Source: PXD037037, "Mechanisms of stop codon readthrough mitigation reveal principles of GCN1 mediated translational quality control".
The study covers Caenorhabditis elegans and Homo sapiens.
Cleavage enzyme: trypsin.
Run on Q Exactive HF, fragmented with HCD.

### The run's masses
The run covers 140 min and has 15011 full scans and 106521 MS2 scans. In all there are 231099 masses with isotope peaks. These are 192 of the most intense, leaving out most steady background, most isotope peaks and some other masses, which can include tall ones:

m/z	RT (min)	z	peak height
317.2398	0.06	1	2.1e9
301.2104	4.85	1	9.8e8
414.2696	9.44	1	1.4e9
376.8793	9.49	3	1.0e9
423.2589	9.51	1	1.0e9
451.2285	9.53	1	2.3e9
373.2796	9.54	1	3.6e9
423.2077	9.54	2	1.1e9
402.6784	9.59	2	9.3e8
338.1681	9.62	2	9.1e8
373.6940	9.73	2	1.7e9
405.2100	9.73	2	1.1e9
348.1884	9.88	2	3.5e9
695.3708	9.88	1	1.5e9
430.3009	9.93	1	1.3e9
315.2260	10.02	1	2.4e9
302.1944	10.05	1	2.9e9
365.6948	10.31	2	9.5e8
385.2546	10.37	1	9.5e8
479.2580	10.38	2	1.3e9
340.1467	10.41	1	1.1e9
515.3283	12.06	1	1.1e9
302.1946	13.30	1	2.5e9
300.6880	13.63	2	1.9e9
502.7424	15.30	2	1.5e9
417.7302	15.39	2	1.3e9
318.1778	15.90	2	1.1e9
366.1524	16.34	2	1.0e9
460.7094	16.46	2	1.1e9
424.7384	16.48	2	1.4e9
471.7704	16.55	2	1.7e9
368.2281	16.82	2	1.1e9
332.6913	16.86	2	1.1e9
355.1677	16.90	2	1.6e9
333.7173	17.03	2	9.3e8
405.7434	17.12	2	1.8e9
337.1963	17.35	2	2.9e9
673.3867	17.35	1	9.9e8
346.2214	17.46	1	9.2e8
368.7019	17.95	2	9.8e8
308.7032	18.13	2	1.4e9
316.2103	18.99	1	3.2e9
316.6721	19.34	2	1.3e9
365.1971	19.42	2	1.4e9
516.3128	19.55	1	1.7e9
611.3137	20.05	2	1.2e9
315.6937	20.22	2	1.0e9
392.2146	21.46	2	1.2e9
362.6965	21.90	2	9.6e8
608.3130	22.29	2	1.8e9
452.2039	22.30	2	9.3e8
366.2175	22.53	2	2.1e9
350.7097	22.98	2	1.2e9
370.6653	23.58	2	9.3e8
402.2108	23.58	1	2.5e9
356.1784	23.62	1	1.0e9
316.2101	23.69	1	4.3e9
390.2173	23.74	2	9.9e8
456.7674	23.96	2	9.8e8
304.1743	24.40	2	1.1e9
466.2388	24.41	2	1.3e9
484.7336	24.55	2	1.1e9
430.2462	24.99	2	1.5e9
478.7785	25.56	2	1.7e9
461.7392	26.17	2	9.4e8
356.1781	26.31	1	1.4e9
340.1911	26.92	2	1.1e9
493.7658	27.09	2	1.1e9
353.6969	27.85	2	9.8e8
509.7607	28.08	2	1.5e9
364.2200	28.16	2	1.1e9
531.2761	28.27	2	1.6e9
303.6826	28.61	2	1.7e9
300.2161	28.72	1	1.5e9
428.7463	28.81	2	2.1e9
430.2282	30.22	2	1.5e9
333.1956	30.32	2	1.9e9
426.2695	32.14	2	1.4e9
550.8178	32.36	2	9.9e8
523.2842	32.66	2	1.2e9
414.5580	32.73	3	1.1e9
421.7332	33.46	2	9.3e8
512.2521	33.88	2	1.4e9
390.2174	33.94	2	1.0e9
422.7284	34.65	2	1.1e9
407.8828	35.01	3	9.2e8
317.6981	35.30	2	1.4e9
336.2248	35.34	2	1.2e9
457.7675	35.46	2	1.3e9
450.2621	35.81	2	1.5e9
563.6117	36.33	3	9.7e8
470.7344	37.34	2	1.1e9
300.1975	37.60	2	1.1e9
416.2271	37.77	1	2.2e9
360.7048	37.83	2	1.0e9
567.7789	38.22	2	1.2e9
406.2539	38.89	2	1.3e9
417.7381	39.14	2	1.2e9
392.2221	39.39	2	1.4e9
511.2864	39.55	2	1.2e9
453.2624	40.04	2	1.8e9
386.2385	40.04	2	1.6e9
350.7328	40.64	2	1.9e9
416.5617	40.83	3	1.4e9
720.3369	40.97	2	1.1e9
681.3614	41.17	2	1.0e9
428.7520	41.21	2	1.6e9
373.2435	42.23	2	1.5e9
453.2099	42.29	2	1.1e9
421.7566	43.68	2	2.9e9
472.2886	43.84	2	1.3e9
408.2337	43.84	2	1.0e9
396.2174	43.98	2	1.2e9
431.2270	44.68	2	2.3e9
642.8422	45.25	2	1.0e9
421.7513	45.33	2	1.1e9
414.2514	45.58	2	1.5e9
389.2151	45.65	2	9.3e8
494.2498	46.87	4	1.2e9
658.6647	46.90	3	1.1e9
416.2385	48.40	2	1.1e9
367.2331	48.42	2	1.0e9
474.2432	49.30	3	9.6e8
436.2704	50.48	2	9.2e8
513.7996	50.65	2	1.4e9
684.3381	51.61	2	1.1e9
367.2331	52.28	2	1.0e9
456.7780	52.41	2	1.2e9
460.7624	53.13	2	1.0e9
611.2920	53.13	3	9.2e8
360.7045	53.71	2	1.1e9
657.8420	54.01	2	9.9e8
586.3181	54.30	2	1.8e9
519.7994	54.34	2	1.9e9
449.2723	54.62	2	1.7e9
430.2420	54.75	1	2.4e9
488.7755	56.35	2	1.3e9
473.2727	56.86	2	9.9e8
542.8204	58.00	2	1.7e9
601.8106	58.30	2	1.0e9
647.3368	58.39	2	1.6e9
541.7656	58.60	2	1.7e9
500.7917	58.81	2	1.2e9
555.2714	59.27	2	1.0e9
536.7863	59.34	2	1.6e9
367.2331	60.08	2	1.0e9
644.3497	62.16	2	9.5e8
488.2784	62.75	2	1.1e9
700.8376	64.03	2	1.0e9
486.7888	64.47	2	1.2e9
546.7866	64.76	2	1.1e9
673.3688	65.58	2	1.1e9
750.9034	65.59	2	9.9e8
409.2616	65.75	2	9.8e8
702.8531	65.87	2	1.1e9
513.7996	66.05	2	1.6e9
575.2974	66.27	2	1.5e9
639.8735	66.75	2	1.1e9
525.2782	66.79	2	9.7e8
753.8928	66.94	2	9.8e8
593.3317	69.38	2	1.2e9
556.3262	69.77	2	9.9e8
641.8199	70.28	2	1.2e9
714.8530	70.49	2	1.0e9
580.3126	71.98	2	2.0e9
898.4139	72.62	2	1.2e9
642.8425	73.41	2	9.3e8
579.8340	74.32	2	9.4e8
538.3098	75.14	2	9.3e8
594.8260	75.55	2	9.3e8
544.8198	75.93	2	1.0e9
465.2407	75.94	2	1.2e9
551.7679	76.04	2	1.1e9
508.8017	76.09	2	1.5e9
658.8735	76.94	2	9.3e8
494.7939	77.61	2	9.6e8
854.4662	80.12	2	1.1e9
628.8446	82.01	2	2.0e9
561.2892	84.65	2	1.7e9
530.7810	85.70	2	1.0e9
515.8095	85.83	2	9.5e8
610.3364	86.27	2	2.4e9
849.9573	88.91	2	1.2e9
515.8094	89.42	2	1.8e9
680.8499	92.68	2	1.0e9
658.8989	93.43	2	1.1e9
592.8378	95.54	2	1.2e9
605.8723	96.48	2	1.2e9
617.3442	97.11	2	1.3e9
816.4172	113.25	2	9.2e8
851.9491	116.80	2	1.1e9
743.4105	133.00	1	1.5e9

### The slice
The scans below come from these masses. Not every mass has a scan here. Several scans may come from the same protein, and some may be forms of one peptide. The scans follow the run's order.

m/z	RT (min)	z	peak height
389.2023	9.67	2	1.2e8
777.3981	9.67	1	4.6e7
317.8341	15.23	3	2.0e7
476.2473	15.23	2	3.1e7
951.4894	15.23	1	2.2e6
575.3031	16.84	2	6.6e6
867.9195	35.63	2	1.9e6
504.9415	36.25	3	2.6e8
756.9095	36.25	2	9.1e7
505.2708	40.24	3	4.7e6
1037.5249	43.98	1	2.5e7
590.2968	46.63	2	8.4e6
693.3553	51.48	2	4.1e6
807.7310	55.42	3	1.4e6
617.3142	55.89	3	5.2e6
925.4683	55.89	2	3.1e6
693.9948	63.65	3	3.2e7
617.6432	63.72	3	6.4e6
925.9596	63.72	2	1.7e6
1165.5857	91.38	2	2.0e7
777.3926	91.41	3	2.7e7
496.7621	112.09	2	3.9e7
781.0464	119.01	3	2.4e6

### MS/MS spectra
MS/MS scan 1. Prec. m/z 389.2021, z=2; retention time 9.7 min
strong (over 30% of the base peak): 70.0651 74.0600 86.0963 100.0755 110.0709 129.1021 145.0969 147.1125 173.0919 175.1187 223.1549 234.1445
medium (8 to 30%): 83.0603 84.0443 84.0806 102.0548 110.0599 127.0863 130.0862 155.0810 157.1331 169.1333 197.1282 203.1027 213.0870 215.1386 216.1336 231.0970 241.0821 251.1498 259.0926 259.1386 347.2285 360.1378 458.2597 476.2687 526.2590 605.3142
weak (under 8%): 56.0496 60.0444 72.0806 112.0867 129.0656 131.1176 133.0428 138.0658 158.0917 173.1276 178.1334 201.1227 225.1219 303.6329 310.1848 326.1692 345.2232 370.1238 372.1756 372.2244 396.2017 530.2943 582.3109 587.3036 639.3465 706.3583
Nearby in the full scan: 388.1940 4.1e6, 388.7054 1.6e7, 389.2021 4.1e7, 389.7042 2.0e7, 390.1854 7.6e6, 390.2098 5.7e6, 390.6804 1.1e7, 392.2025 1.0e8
Shortlist:
1) ATEEISK: 0.99
Explained peaks: 60.0444 [Imm-S]; 74.0600 [Imm-T]; 84.0443 [Imm-E-H2O]; 84.0806 [Imm-K-NH3]; 86.0963 [Imm-L/I]; 102.0548 [Imm-E]; 129.1021 [y1-H2O]; 130.0862 [y1-NH3]; 145.0969 [a2]; 147.1125 [y1]; 155.0810 [b2-H2O]; 173.0919 [b2]; 216.1336 [y2-H2O]; 234.1445 [y2]; 347.2285 [y3]; 360.1378 [internal TEE]; 372.1756 [internal EEI]; 458.2597 [y4-H2O]; 476.2687 [y4]; 587.3036 [y5-H2O]; 605.3142 [y5]; 706.3583 [y6]

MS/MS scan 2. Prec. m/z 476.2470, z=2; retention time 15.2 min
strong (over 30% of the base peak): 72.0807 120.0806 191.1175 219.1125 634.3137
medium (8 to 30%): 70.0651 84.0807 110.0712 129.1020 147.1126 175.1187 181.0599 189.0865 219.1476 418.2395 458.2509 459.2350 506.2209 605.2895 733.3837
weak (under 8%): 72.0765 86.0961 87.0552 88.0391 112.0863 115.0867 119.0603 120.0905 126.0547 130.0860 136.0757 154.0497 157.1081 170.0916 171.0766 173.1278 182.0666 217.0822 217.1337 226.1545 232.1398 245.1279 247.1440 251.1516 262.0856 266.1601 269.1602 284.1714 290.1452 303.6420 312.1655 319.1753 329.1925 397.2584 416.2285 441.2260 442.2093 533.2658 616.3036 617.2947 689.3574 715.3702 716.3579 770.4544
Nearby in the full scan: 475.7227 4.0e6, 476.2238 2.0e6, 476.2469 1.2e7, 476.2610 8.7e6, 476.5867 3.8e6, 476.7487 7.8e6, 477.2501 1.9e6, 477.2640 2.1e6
Shortlist:
1) AFVTDRDK: 0.99
Explained peaks: 72.0807 [Imm-V]; 84.0807 [Imm-K-NH3]; 88.0391 [Imm-D]; 112.0863 [Imm-R-NH3]; 120.0806 [Imm-F]; 129.1020 [y1-H2O]; 130.0860 [y1-NH3]; 147.1126 [y1]; 189.0865 [internal TD-CO]; 191.1175 [a2]; 217.0822 [internal TD]; 219.1125 [b2]; 219.1476 [internal FV-CO]; 247.1440 [internal FV]; 418.2395 [y3]; 533.2658 [y4]; 616.3036 [y5-H2O]; 634.3137 [y5]; 715.3702 [y6-H2O]; 716.3579 [y6-NH3]; 733.3837 [y6]

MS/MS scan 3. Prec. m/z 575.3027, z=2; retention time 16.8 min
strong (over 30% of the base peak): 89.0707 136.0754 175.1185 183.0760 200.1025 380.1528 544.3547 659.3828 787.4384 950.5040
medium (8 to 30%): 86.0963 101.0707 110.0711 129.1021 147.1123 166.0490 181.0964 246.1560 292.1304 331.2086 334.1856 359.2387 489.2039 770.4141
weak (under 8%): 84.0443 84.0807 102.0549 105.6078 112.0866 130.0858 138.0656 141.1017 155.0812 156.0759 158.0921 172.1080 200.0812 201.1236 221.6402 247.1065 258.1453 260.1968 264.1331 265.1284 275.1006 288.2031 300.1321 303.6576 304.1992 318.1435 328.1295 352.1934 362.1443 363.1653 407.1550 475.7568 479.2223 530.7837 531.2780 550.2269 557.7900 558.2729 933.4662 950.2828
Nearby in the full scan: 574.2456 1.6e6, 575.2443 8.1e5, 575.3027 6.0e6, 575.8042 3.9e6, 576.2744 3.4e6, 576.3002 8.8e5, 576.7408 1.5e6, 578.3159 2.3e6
Shortlist:
1) AQYQDK(cam)LAR: 0.75
Explained peaks: 84.0443 [Imm-Q-NH3]; 86.0963 [Imm-L/I]; 101.0707 [Imm-Q]; 112.0866 [Imm-R-NH3]; 136.0754 [Imm-Y]; 158.0921 [y1-NH3]; 172.1080 [a2]; 175.1185 [y1]; 183.0760 [b2-NH3]; 200.1025 [b2]; 246.1560 [y2]; 264.1331 [internal QY-CO]; 292.1304 [internal QY]; 359.2387 [y3]; 363.1653 [b3]; 407.1550 [internal YQD]; 475.7568 [y7²⁺]; 530.7837 [y8-H2O²⁺]; 544.3547 [y4]; 659.3828 [y5]; 770.4141 [y6-NH3]; 787.4384 [y6]; 950.5040 [y7]

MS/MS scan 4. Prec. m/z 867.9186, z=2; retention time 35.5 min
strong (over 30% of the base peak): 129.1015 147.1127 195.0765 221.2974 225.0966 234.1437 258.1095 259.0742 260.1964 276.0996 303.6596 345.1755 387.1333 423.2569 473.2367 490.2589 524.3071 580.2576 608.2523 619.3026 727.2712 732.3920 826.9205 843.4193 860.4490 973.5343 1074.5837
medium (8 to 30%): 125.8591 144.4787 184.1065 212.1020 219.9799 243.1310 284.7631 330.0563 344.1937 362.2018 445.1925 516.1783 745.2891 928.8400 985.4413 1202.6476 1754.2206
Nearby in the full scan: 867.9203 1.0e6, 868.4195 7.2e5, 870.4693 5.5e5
Shortlist:
1) QM(ox)QEQTLQLEQQSK: 0.99
Explained peaks: 129.1015 [y1-H2O]; 147.1127 [y1]; 212.1020 [b2-CH4SO]; 234.1437 [y2]; 258.1095 [internal QE]; 259.0742 [b2-NH3]; 276.0996 [b2]; 344.1937 [y3-H2O]; 345.1755 [y3-NH3]; 362.2018 [y3]; 387.1333 [b3-NH3]; 473.2367 [y4-NH3]; 490.2589 [y4]; 516.1783 [b4-NH3]; 619.3026 [y5]; 732.3920 [y6]; 745.2891 [b6-NH3]; 843.4193 [y7-NH3]; 860.4490 [y7]; 973.5343 [y8]; 985.4413 [b8-H2O]; 1074.5837 [y9]; 1202.6476 [y10]

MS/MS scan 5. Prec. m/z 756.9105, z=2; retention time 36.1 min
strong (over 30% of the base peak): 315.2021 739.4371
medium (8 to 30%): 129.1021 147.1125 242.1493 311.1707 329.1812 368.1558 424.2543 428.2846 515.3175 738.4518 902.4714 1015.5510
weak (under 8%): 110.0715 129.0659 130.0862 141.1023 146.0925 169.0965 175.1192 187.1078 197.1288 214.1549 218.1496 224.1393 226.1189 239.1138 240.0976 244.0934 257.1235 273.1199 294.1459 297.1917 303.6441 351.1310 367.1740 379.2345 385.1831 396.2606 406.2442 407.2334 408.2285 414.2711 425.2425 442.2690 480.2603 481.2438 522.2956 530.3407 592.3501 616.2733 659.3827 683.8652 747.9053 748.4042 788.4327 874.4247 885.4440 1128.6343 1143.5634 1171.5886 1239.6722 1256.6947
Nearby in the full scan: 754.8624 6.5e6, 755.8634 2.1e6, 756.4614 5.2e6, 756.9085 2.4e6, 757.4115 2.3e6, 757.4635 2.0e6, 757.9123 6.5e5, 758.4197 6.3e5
Shortlist:
1) QQQLLNEENLRK: 0.99
Explained peaks: 129.1021 [y1-H2O]; 130.0862 [y1-NH3]; 147.1125 [y1]; 239.1138 [b2-H2O]; 240.0976 [b2-NH3]; 257.1235 [b2]; 367.1740 [b3-H2O]; 368.1558 [b3-NH3]; 385.1831 [b3]; 480.2603 [b4-H2O]; 481.2438 [b4-NH3]; 530.3407 [y4]; 659.3827 [y5]; 747.9053 [p-H2O²⁺]; 748.4042 [p-H2O²⁺ 13C]; 788.4327 [y6]; 885.4440 [y7-NH3]; 902.4714 [y7]; 1015.5510 [y8]; 1128.6343 [y9]; 1239.6722 [y10-NH3]; 1256.6947 [y10]

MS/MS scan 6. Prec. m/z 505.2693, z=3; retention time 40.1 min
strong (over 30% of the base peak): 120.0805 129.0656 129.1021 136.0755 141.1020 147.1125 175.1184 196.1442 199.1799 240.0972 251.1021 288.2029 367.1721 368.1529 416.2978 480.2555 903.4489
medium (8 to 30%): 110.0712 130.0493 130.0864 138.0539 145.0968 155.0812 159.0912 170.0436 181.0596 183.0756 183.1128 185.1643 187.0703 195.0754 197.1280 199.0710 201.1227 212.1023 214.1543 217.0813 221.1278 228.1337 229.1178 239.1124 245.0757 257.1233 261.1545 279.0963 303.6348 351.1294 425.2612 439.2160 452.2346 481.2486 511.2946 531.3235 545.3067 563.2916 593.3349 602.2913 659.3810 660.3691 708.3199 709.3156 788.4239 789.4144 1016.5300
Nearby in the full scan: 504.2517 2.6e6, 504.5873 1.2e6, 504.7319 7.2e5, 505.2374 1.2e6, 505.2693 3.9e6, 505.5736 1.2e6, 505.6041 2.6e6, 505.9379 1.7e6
Against scan 5, the neutral mass is about 0.98 Da heavier. Recurring here: scan 5's b2 and y1. Moved by the same mass: scan 5's y4 to 531.3235, y5 to 660.3691, y6 to 789.4144, y7 to 903.4489, y8 to 1016.5300.
Shortlist:
1) QQQLLNEEN(deam)LRK: 0.98
Explained peaks: 129.1021 [y1-H2O]; 130.0864 [y1-NH3]; 147.1125 [y1]; 239.1124 [b2-H2O]; 240.0972 [b2-NH3]; 257.1233 [b2]; 367.1721 [b3-H2O]; 368.1529 [b3-NH3]; 416.2978 [y3]; 452.2346 [y7²⁺]; 480.2555 [b4-H2O]; 481.2486 [b4-NH3]; 531.3235 [y4]; 593.3349 [b5-H2O]; 660.3691 [y5]; 789.4144 [y6]; 903.4489 [y7]; 1016.5300 [y8]

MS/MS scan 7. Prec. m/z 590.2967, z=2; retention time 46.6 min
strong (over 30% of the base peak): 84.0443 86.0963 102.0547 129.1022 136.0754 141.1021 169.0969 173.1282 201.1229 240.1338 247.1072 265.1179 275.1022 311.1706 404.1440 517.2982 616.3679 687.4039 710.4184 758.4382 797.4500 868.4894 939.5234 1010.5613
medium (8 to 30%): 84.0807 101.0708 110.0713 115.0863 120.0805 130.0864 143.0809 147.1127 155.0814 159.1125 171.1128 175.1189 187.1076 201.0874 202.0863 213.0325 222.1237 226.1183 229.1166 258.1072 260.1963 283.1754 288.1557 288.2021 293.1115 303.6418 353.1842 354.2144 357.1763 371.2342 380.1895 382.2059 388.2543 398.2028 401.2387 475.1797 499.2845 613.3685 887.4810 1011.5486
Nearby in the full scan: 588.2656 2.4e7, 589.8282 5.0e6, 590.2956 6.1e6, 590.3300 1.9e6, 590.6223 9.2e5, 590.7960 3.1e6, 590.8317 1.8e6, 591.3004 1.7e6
Shortlist:
1) EYEAAVEQLK: 0.99
Explained peaks: 84.0443 [Imm-E-H2O]; 84.0807 [Imm-K-NH3]; 86.0963 [Imm-L/I]; 101.0708 [Imm-Q]; 102.0547 [a1]; 129.1022 [y1-H2O]; 130.0864 [y1-NH3]; 136.0754 [Imm-Y]; 147.1127 [y1]; 260.1963 [y2]; 265.1179 [a2]; 275.1022 [b2-H2O]; 293.1115 [b2]; 357.1763 [internal VEQ]; 388.2543 [y3]; 404.1440 [b3-H2O]; 475.1797 [b4-H2O]; 499.2845 [y4-H2O]; 517.2982 [y4]; 616.3679 [y5]; 687.4039 [y6]; 758.4382 [y7]; 887.4810 [y8]
Further peaks fit a co-eluting peptide: APAAASPPEVIR [z=2] - 169.0969 [b2]; 175.1189 [y1]; 240.1338 [b3]; 288.2021 [y2]; 311.1706 [b4]; 382.2059 [b5]; 613.3685 [y5]; 710.4184 [y6]; 797.4500 [y7]; 868.4894 [y8]; 939.5234 [y9]; 1010.5613 [y10]

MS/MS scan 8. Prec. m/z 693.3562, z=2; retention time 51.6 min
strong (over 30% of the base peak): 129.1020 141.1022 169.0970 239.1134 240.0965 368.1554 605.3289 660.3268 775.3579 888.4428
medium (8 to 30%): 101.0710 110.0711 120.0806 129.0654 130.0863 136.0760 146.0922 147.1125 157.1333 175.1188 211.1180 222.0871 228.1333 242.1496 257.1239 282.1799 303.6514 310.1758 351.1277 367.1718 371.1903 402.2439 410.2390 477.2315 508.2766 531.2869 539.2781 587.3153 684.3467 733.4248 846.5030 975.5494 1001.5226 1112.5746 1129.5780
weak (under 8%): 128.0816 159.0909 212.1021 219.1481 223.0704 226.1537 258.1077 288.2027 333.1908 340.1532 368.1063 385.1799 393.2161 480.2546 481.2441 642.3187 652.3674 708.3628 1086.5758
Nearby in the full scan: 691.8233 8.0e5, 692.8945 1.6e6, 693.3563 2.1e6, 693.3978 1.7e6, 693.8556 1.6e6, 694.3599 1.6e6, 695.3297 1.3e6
Relative to scan 6, the neutral mass is about 128.09 Da lighter. Recurring here: that scan's b2. Moved by the same mass: scan 6's y3 to 288.2027 (y2 here), y7 to 775.3579 (y6 here), y8 to 888.4428 (y7 here).
Shortlist:
1) QQQLLN(deam)EENLR: 0.99
Explained peaks: 101.0710 [a1]; 175.1188 [y1]; 228.1333 [internal NL]; 239.1134 [b2-H2O]; 240.0965 [b2-NH3]; 242.1496 [internal QL]; 257.1239 [b2]; 288.2027 [y2]; 367.1718 [b3-H2O]; 368.1554 [b3-NH3]; 385.1799 [b3]; 402.2439 [y3]; 480.2546 [b4-H2O]; 481.2441 [b4-NH3]; 531.2869 [y4]; 642.3187 [y5-H2O]; 660.3268 [y5]; 684.3467 [p-H2O²⁺]; 708.3628 [b6-H2O]; 775.3579 [y6]; 888.4428 [y7]; 1001.5226 [y8]; 1129.5780 [y9]

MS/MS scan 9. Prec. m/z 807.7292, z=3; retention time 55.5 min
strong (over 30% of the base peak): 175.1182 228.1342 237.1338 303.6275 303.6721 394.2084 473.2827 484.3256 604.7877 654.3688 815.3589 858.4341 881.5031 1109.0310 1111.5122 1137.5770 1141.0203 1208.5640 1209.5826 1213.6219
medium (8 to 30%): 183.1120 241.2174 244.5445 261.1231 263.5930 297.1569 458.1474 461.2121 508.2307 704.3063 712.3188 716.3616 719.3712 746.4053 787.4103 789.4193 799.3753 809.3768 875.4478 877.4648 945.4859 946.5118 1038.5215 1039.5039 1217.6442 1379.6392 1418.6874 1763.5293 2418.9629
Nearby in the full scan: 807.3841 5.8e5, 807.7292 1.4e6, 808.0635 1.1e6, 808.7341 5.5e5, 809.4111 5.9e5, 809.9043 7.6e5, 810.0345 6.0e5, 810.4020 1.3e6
Shortlist:
1) GPK(cm)GEGAGPPPPLPPAQPGAEGGGDR: 0.35
Explained peaks: 175.1182 [y1]; 297.1569 [internal PAQ]; 394.2084 [internal PPAQ]; 461.2121 [y5]; 604.7877 [y13²⁺]; 712.3188 [b8]; 809.3768 [b9]; 815.3589 [y9]; 875.4478 [y19-NH3²⁺]; 1111.5122 [y12]; 1208.5640 [y13]; 1213.6219 [b13]; 1418.6874 [y15]

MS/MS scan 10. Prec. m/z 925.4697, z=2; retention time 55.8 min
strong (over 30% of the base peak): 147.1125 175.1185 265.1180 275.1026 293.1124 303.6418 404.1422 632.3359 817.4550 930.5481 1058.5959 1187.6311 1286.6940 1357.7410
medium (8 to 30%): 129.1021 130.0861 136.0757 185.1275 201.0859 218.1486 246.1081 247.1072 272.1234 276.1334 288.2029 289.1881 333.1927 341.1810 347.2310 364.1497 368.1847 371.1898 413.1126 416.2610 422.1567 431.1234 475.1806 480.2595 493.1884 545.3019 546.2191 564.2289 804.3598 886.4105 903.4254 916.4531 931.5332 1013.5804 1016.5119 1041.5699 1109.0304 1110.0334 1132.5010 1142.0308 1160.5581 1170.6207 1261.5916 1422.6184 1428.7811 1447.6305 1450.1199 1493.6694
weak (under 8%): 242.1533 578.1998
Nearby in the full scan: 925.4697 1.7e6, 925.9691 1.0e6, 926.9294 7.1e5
Against scan 7, the neutral mass is about 670.35 Da heavier. The peaks in common include that scan's b2. Moved by the same mass: that scan's y1 to 817.4550 (y6 here), y2 to 930.5481 (y7 here), y3 to 1058.5959 (y8 here), y4 to 1187.6311 (y9 here), y5 to 1286.6940 (y10 here).
Shortlist:
1) EYEAAVEQLK(cam)SEQIR: 0.90
Explained peaks: 136.0757 [Imm-Y]; 175.1185 [y1]; 201.0859 [internal EA]; 265.1180 [a2]; 272.1234 [internal EAA]; 275.1026 [b2-H2O]; 288.2029 [y2]; 293.1124 [b2]; 364.1497 [internal YEA]; 371.1898 [internal EQL]; 404.1422 [b3-H2O]; 416.2610 [y3]; 422.1567 [b3]; 475.1806 [b4-H2O]; 493.1884 [b4]; 545.3019 [y4]; 546.2191 [b5-H2O]; 564.2289 [b5]; 632.3359 [y5]; 817.4550 [y6]; 916.4531 [p-H2O²⁺]; 930.5481 [y7]; 1041.5699 [y8-NH3]; 1058.5959 [y8]; 1170.6207 [y9-NH3]; 1187.6311 [y9]; 1286.6940 [y10]; 1357.7410 [y11]; 1428.7811 [y12]

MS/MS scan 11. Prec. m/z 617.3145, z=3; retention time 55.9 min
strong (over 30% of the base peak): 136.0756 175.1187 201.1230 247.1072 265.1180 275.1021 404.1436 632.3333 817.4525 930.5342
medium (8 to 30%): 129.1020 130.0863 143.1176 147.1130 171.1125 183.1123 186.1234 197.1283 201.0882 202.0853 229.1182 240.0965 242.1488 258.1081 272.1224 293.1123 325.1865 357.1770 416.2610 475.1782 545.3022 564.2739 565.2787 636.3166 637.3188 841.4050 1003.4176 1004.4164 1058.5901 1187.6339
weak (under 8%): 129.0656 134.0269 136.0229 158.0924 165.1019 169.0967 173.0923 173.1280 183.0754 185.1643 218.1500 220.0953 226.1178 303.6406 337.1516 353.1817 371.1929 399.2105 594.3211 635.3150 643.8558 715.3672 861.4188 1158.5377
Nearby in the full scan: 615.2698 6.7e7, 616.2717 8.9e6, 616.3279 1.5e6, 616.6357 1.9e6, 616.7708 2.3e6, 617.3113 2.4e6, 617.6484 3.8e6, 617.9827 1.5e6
Same neutral mass as scan 10, in a different charge state and at about the same time. The peaks in common include that scan's y1, y3, y4, y5, y6, y7, y8 and y9.
Shortlist:
1) EYEAAVEQLK(cam)SEQIR: 0.90
Explained peaks: 136.0756 [Imm-Y]; 143.1176 [internal AV-CO]; 158.0924 [y1-NH3]; 171.1125 [internal AV]; 173.0923 [internal EA-CO]; 175.1187 [y1]; 183.0754 [internal EA-H2O]; 201.0882 [internal EA]; 201.1230 [internal VE-CO]; 229.1182 [internal VE]; 240.0965 [internal EQ-H2O]; 242.1488 [internal QL]; 258.1081 [internal EQ]; 265.1180 [a2]; 272.1224 [internal EAA]; 275.1021 [b2-H2O]; 293.1123 [b2]; 353.1817 [internal EQL-H2O]; 357.1770 [internal VEQ]; 371.1929 [internal EQL]; 404.1436 [b3-H2O]; 416.2610 [y3]; 475.1782 [b4-H2O]; 545.3022 [y4]; 594.3211 [y9²⁺]; 632.3333 [y5]; 643.8558 [y10²⁺]; 817.4525 [y6]; 930.5342 [y7]; 1058.5901 [y8]; 1187.6339 [y9]

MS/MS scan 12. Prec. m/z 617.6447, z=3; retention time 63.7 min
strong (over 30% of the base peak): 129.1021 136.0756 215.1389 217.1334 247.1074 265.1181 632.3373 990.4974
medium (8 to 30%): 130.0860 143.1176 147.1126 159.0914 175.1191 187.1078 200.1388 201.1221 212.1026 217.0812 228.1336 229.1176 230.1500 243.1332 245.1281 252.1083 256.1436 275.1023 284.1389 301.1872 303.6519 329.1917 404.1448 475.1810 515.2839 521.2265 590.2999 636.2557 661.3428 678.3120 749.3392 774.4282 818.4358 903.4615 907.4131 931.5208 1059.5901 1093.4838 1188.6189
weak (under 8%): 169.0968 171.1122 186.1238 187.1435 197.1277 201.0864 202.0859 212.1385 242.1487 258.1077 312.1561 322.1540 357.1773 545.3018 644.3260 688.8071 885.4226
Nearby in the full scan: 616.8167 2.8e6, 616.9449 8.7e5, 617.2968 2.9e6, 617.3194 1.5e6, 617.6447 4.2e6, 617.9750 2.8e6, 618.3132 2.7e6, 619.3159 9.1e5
Compared with scan 10, the neutral mass is about 0.99 Da heavier. Recurring here: scan 10's y1, y4 and y5. Moved by the same mass: that scan's y6 to 818.4358, y7 to 931.5208, y8 to 1059.5901, y9 to 1188.6189.
Shortlist:
1) EYEAAVEQLK(cm)SEQIR: 0.75
Explained peaks: 136.0756 [Imm-Y]; 175.1191 [y1]; 242.1487 [internal AAV]; 265.1181 [a2]; 275.1023 [b2-H2O]; 357.1773 [internal VEQ]; 404.1448 [b3-H2O]; 475.1810 [b4-H2O]; 515.2839 [internal QLK(cm)S]; 545.3018 [y4]; 632.3373 [y5]; 818.4358 [y6]; 931.5208 [y7]; 1059.5901 [y8]; 1188.6189 [y9]

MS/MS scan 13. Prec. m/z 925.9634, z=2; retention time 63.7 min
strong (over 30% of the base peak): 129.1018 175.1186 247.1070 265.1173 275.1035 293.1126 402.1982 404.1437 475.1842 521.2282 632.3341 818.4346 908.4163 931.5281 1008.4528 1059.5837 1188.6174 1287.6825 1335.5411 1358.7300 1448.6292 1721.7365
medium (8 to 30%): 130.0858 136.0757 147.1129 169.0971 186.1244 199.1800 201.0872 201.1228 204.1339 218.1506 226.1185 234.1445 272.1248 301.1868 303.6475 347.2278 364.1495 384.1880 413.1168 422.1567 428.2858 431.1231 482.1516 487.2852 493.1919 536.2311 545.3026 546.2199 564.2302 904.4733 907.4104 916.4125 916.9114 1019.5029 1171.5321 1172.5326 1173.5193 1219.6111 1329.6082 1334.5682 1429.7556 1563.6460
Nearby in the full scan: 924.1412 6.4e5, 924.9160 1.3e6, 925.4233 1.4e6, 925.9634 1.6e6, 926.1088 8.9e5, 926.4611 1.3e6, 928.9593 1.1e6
Compared with scan 10, this peptide measures about 0.99 Da heavier. Recurring here: that scan's b2, b3, b4, b5, y1, y4 and y5. Moved by the same mass: scan 10's y6 to 818.4346, y7 to 931.5281, y8 to 1059.5837, y9 to 1188.6174, y10 to 1287.6825.
Shortlist:
1) EYEAAVEQLK(cm)SEQIR: 0.75
Explained peaks: 136.0757 [Imm-Y]; 175.1186 [y1]; 201.0872 [internal EA]; 265.1173 [a2]; 272.1248 [internal EAA]; 275.1035 [b2-H2O]; 293.1126 [b2]; 364.1495 [internal YEA]; 404.1437 [b3-H2O]; 422.1567 [b3]; 475.1842 [b4-H2O]; 493.1919 [b4]; 536.2311 [a5]; 545.3026 [y4]; 546.2199 [b5-H2O]; 564.2302 [b5]; 632.3341 [y5]; 818.4346 [y6]; 931.5281 [y7]; 1059.5837 [y8]; 1188.6174 [y9]; 1287.6825 [y10]; 1358.7300 [y11]; 1429.7556 [y12]

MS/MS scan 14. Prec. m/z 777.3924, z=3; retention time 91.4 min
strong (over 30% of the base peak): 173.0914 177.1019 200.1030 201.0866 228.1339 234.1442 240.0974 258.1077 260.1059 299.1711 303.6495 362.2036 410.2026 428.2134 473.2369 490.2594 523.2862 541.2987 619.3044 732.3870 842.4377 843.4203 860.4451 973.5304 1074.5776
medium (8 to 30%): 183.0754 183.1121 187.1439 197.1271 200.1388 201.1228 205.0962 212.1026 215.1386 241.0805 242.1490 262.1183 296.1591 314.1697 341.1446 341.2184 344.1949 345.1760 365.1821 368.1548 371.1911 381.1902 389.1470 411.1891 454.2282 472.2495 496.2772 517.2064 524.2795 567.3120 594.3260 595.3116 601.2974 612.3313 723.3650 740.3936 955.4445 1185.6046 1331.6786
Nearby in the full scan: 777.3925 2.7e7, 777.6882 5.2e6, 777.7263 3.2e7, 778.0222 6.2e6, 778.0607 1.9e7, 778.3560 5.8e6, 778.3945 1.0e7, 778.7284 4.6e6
Against scan 4, the neutral mass is about 595.33 Da heavier. Shared peaks include that scan's y2, y3, y4, y5, y6, y7, y8 and y9.
Shortlist:
1) EALNLAQMQEQTLQLEQQSK: 0.99
Explained peaks: 173.0914 [a2]; 183.0754 [b2-H2O]; 187.1439 [internal TL-CO]; 197.1271 [internal TL-H2O]; 200.1030 [internal AQ]; 200.1388 [internal LN-CO]; 201.0866 [b2]; 215.1386 [internal TL]; 228.1339 [internal LN]; 234.1442 [y2]; 240.0974 [internal QE-H2O]; 242.1490 [internal LQ]; 258.1077 [internal QE]; 260.1059 [internal QM]; 296.1591 [b3-H2O]; 299.1711 [internal ALN]; 314.1697 [b3]; 341.2184 [internal LNL]; 344.1949 [y3-H2O]; 345.1760 [y3-NH3]; 362.2036 [y3]; 371.1911 [internal QLE]; 389.1470 [internal MQE]; 410.2026 [b4-H2O]; 411.1891 [b4-NH3]; 428.2134 [b4]; 472.2495 [y4-H2O]; 473.2369 [y4-NH3]; 490.2594 [y4]; 517.2064 [internal QMQE]; 523.2862 [b5-H2O]; 541.2987 [b5]; 594.3260 [b6-H2O]; 595.3116 [b6-NH3]; 601.2974 [y5-H2O]; 612.3313 [b6]; 619.3044 [y5]; 723.3650 [b7-NH3]; 732.3870 [y6]; 740.3936 [b7]; 842.4377 [y7-H2O]; 843.4203 [y7-NH3]; 860.4451 [y7]; 973.5304 [y8]; 1074.5776 [y9]; 1185.6046 [y10-NH3]; 1331.6786 [y11]

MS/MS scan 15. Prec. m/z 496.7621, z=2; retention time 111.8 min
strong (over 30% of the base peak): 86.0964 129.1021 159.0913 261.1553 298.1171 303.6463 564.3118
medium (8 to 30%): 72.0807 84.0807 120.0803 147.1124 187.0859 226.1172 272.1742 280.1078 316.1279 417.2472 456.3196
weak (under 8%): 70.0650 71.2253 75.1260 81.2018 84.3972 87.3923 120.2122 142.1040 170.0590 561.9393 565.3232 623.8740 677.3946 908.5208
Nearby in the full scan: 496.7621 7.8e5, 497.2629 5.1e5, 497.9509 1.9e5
Shortlist:
1) (ac)-SWLFGVNK: 0.99
Explained peaks: 72.0807 [Imm-V]; 84.0807 [Imm-K-NH3]; 86.0964 [Imm-L/I]; 120.0803 [Imm-F]; 129.1021 [y1-H2O]; 147.1124 [y1]; 159.0913 [Imm-W]; 261.1553 [y2]; 298.1171 [b2-H2O]; 316.1279 [b2]; 417.2472 [y4]; 564.3118 [y5]; 677.3946 [y6]

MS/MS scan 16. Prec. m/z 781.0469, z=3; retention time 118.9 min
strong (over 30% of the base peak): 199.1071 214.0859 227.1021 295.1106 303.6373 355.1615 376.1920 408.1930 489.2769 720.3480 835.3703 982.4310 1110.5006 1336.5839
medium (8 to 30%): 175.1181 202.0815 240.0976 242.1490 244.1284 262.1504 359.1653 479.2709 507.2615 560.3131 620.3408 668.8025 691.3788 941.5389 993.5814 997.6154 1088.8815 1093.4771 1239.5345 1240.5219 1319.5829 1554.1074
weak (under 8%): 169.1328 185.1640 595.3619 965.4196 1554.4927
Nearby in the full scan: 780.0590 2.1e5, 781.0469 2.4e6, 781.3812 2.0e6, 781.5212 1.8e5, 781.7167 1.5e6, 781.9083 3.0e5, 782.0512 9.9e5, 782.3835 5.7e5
Shortlist:
1) FM(ox)LVLASNLPEQFDC(cam)AINSR: 0.99
Explained peaks: 175.1181 [y1]; 199.1071 [internal PE-CO]; 202.0815 [internal SN]; 227.1021 [internal PE]; 262.1504 [y2]; 295.1106 [b2]; 355.1615 [internal PEQ]; 359.1653 [y3-NH3]; 376.1920 [y3]; 408.1930 [b3]; 489.2769 [y4]; 507.2615 [b4]; 560.3131 [y5]; 620.3408 [b5]; 668.8025 [y11²⁺]; 691.3788 [b6]; 720.3480 [y6]; 835.3703 [y7]; 941.5389 [b9-CH4SO]; 965.4196 [y8-NH3]; 982.4310 [y8]; 1093.4771 [y9-NH3]; 1110.5006 [y9]; 1239.5345 [y10]; 1336.5839 [y11]

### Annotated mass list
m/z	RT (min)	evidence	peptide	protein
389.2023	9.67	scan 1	ATEEISK	ATAD3B
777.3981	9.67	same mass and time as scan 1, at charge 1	ATEEISK	ATAD3B
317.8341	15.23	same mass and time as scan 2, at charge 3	AFVTDRDK	ATAD3B (or a close relative)
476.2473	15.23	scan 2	AFVTDRDK	ATAD3B (or a close relative)
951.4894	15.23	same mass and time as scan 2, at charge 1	AFVTDRDK	ATAD3B (or a close relative)
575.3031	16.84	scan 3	AQYQDK(cam)LAR (uncertain)	ATAD3B (or a close relative), if the peptide is right
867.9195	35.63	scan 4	QM(ox)QEQTLQLEQQSK	ATAD3B (or a close relative)
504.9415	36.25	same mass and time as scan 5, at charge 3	QQQLLNEENLRK	ATAD3B (or a close relative)
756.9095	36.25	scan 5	QQQLLNEENLRK	ATAD3B (or a close relative)
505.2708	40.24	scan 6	QQQLLNEEN(deam)LRK	ATAD3B (or a close relative)
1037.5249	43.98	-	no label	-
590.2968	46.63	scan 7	EYEAAVEQLK	ATAD3B (or a close relative)
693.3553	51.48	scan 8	QQQLLN(deam)EENLR	ATAD3B (or a close relative)
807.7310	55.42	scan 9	GPK(cm)GEGAGPPPPLPPAQPGAEGGGDR (only a guess)	ATAD3B (or a close relative), if the peptide is right
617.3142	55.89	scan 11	EYEAAVEQLK(cam)SEQIR	ATAD3B (or a close relative)
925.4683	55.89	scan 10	EYEAAVEQLK(cam)SEQIR	ATAD3B (or a close relative)
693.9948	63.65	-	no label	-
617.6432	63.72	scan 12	EYEAAVEQLK(cm)SEQIR (uncertain)	ATAD3B (or a close relative), if the peptide is right
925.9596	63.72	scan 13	EYEAAVEQLK(cm)SEQIR (uncertain)	ATAD3B (or a close relative), if the peptide is right
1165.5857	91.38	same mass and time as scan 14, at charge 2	EALNLAQMQEQTLQLEQQSK	ATAD3B
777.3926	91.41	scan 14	EALNLAQMQEQTLQLEQQSK	ATAD3B
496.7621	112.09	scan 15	(ac)-SWLFGVNK	ATAD3B
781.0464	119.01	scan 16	FM(ox)LVLASNLPEQFDC(cam)AINSR	ATAD3B

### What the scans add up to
- Scans 1, 2, 4, 5, 6, 7, 8, 10, 11, 14, 15 and 16: 10 peptides of ATPase family AAA domain-containing protein 3B (ATAD3B, Q5T9A4, Homo sapiens). These scans cover residues 2-9, 73-92, 95-109, 147-158, 239-246, 421-427 and 447-466 of its 648 residues. 6 of the peptides could also come from a close relative. Scans 3, 9, 12 and 13 may belong here too.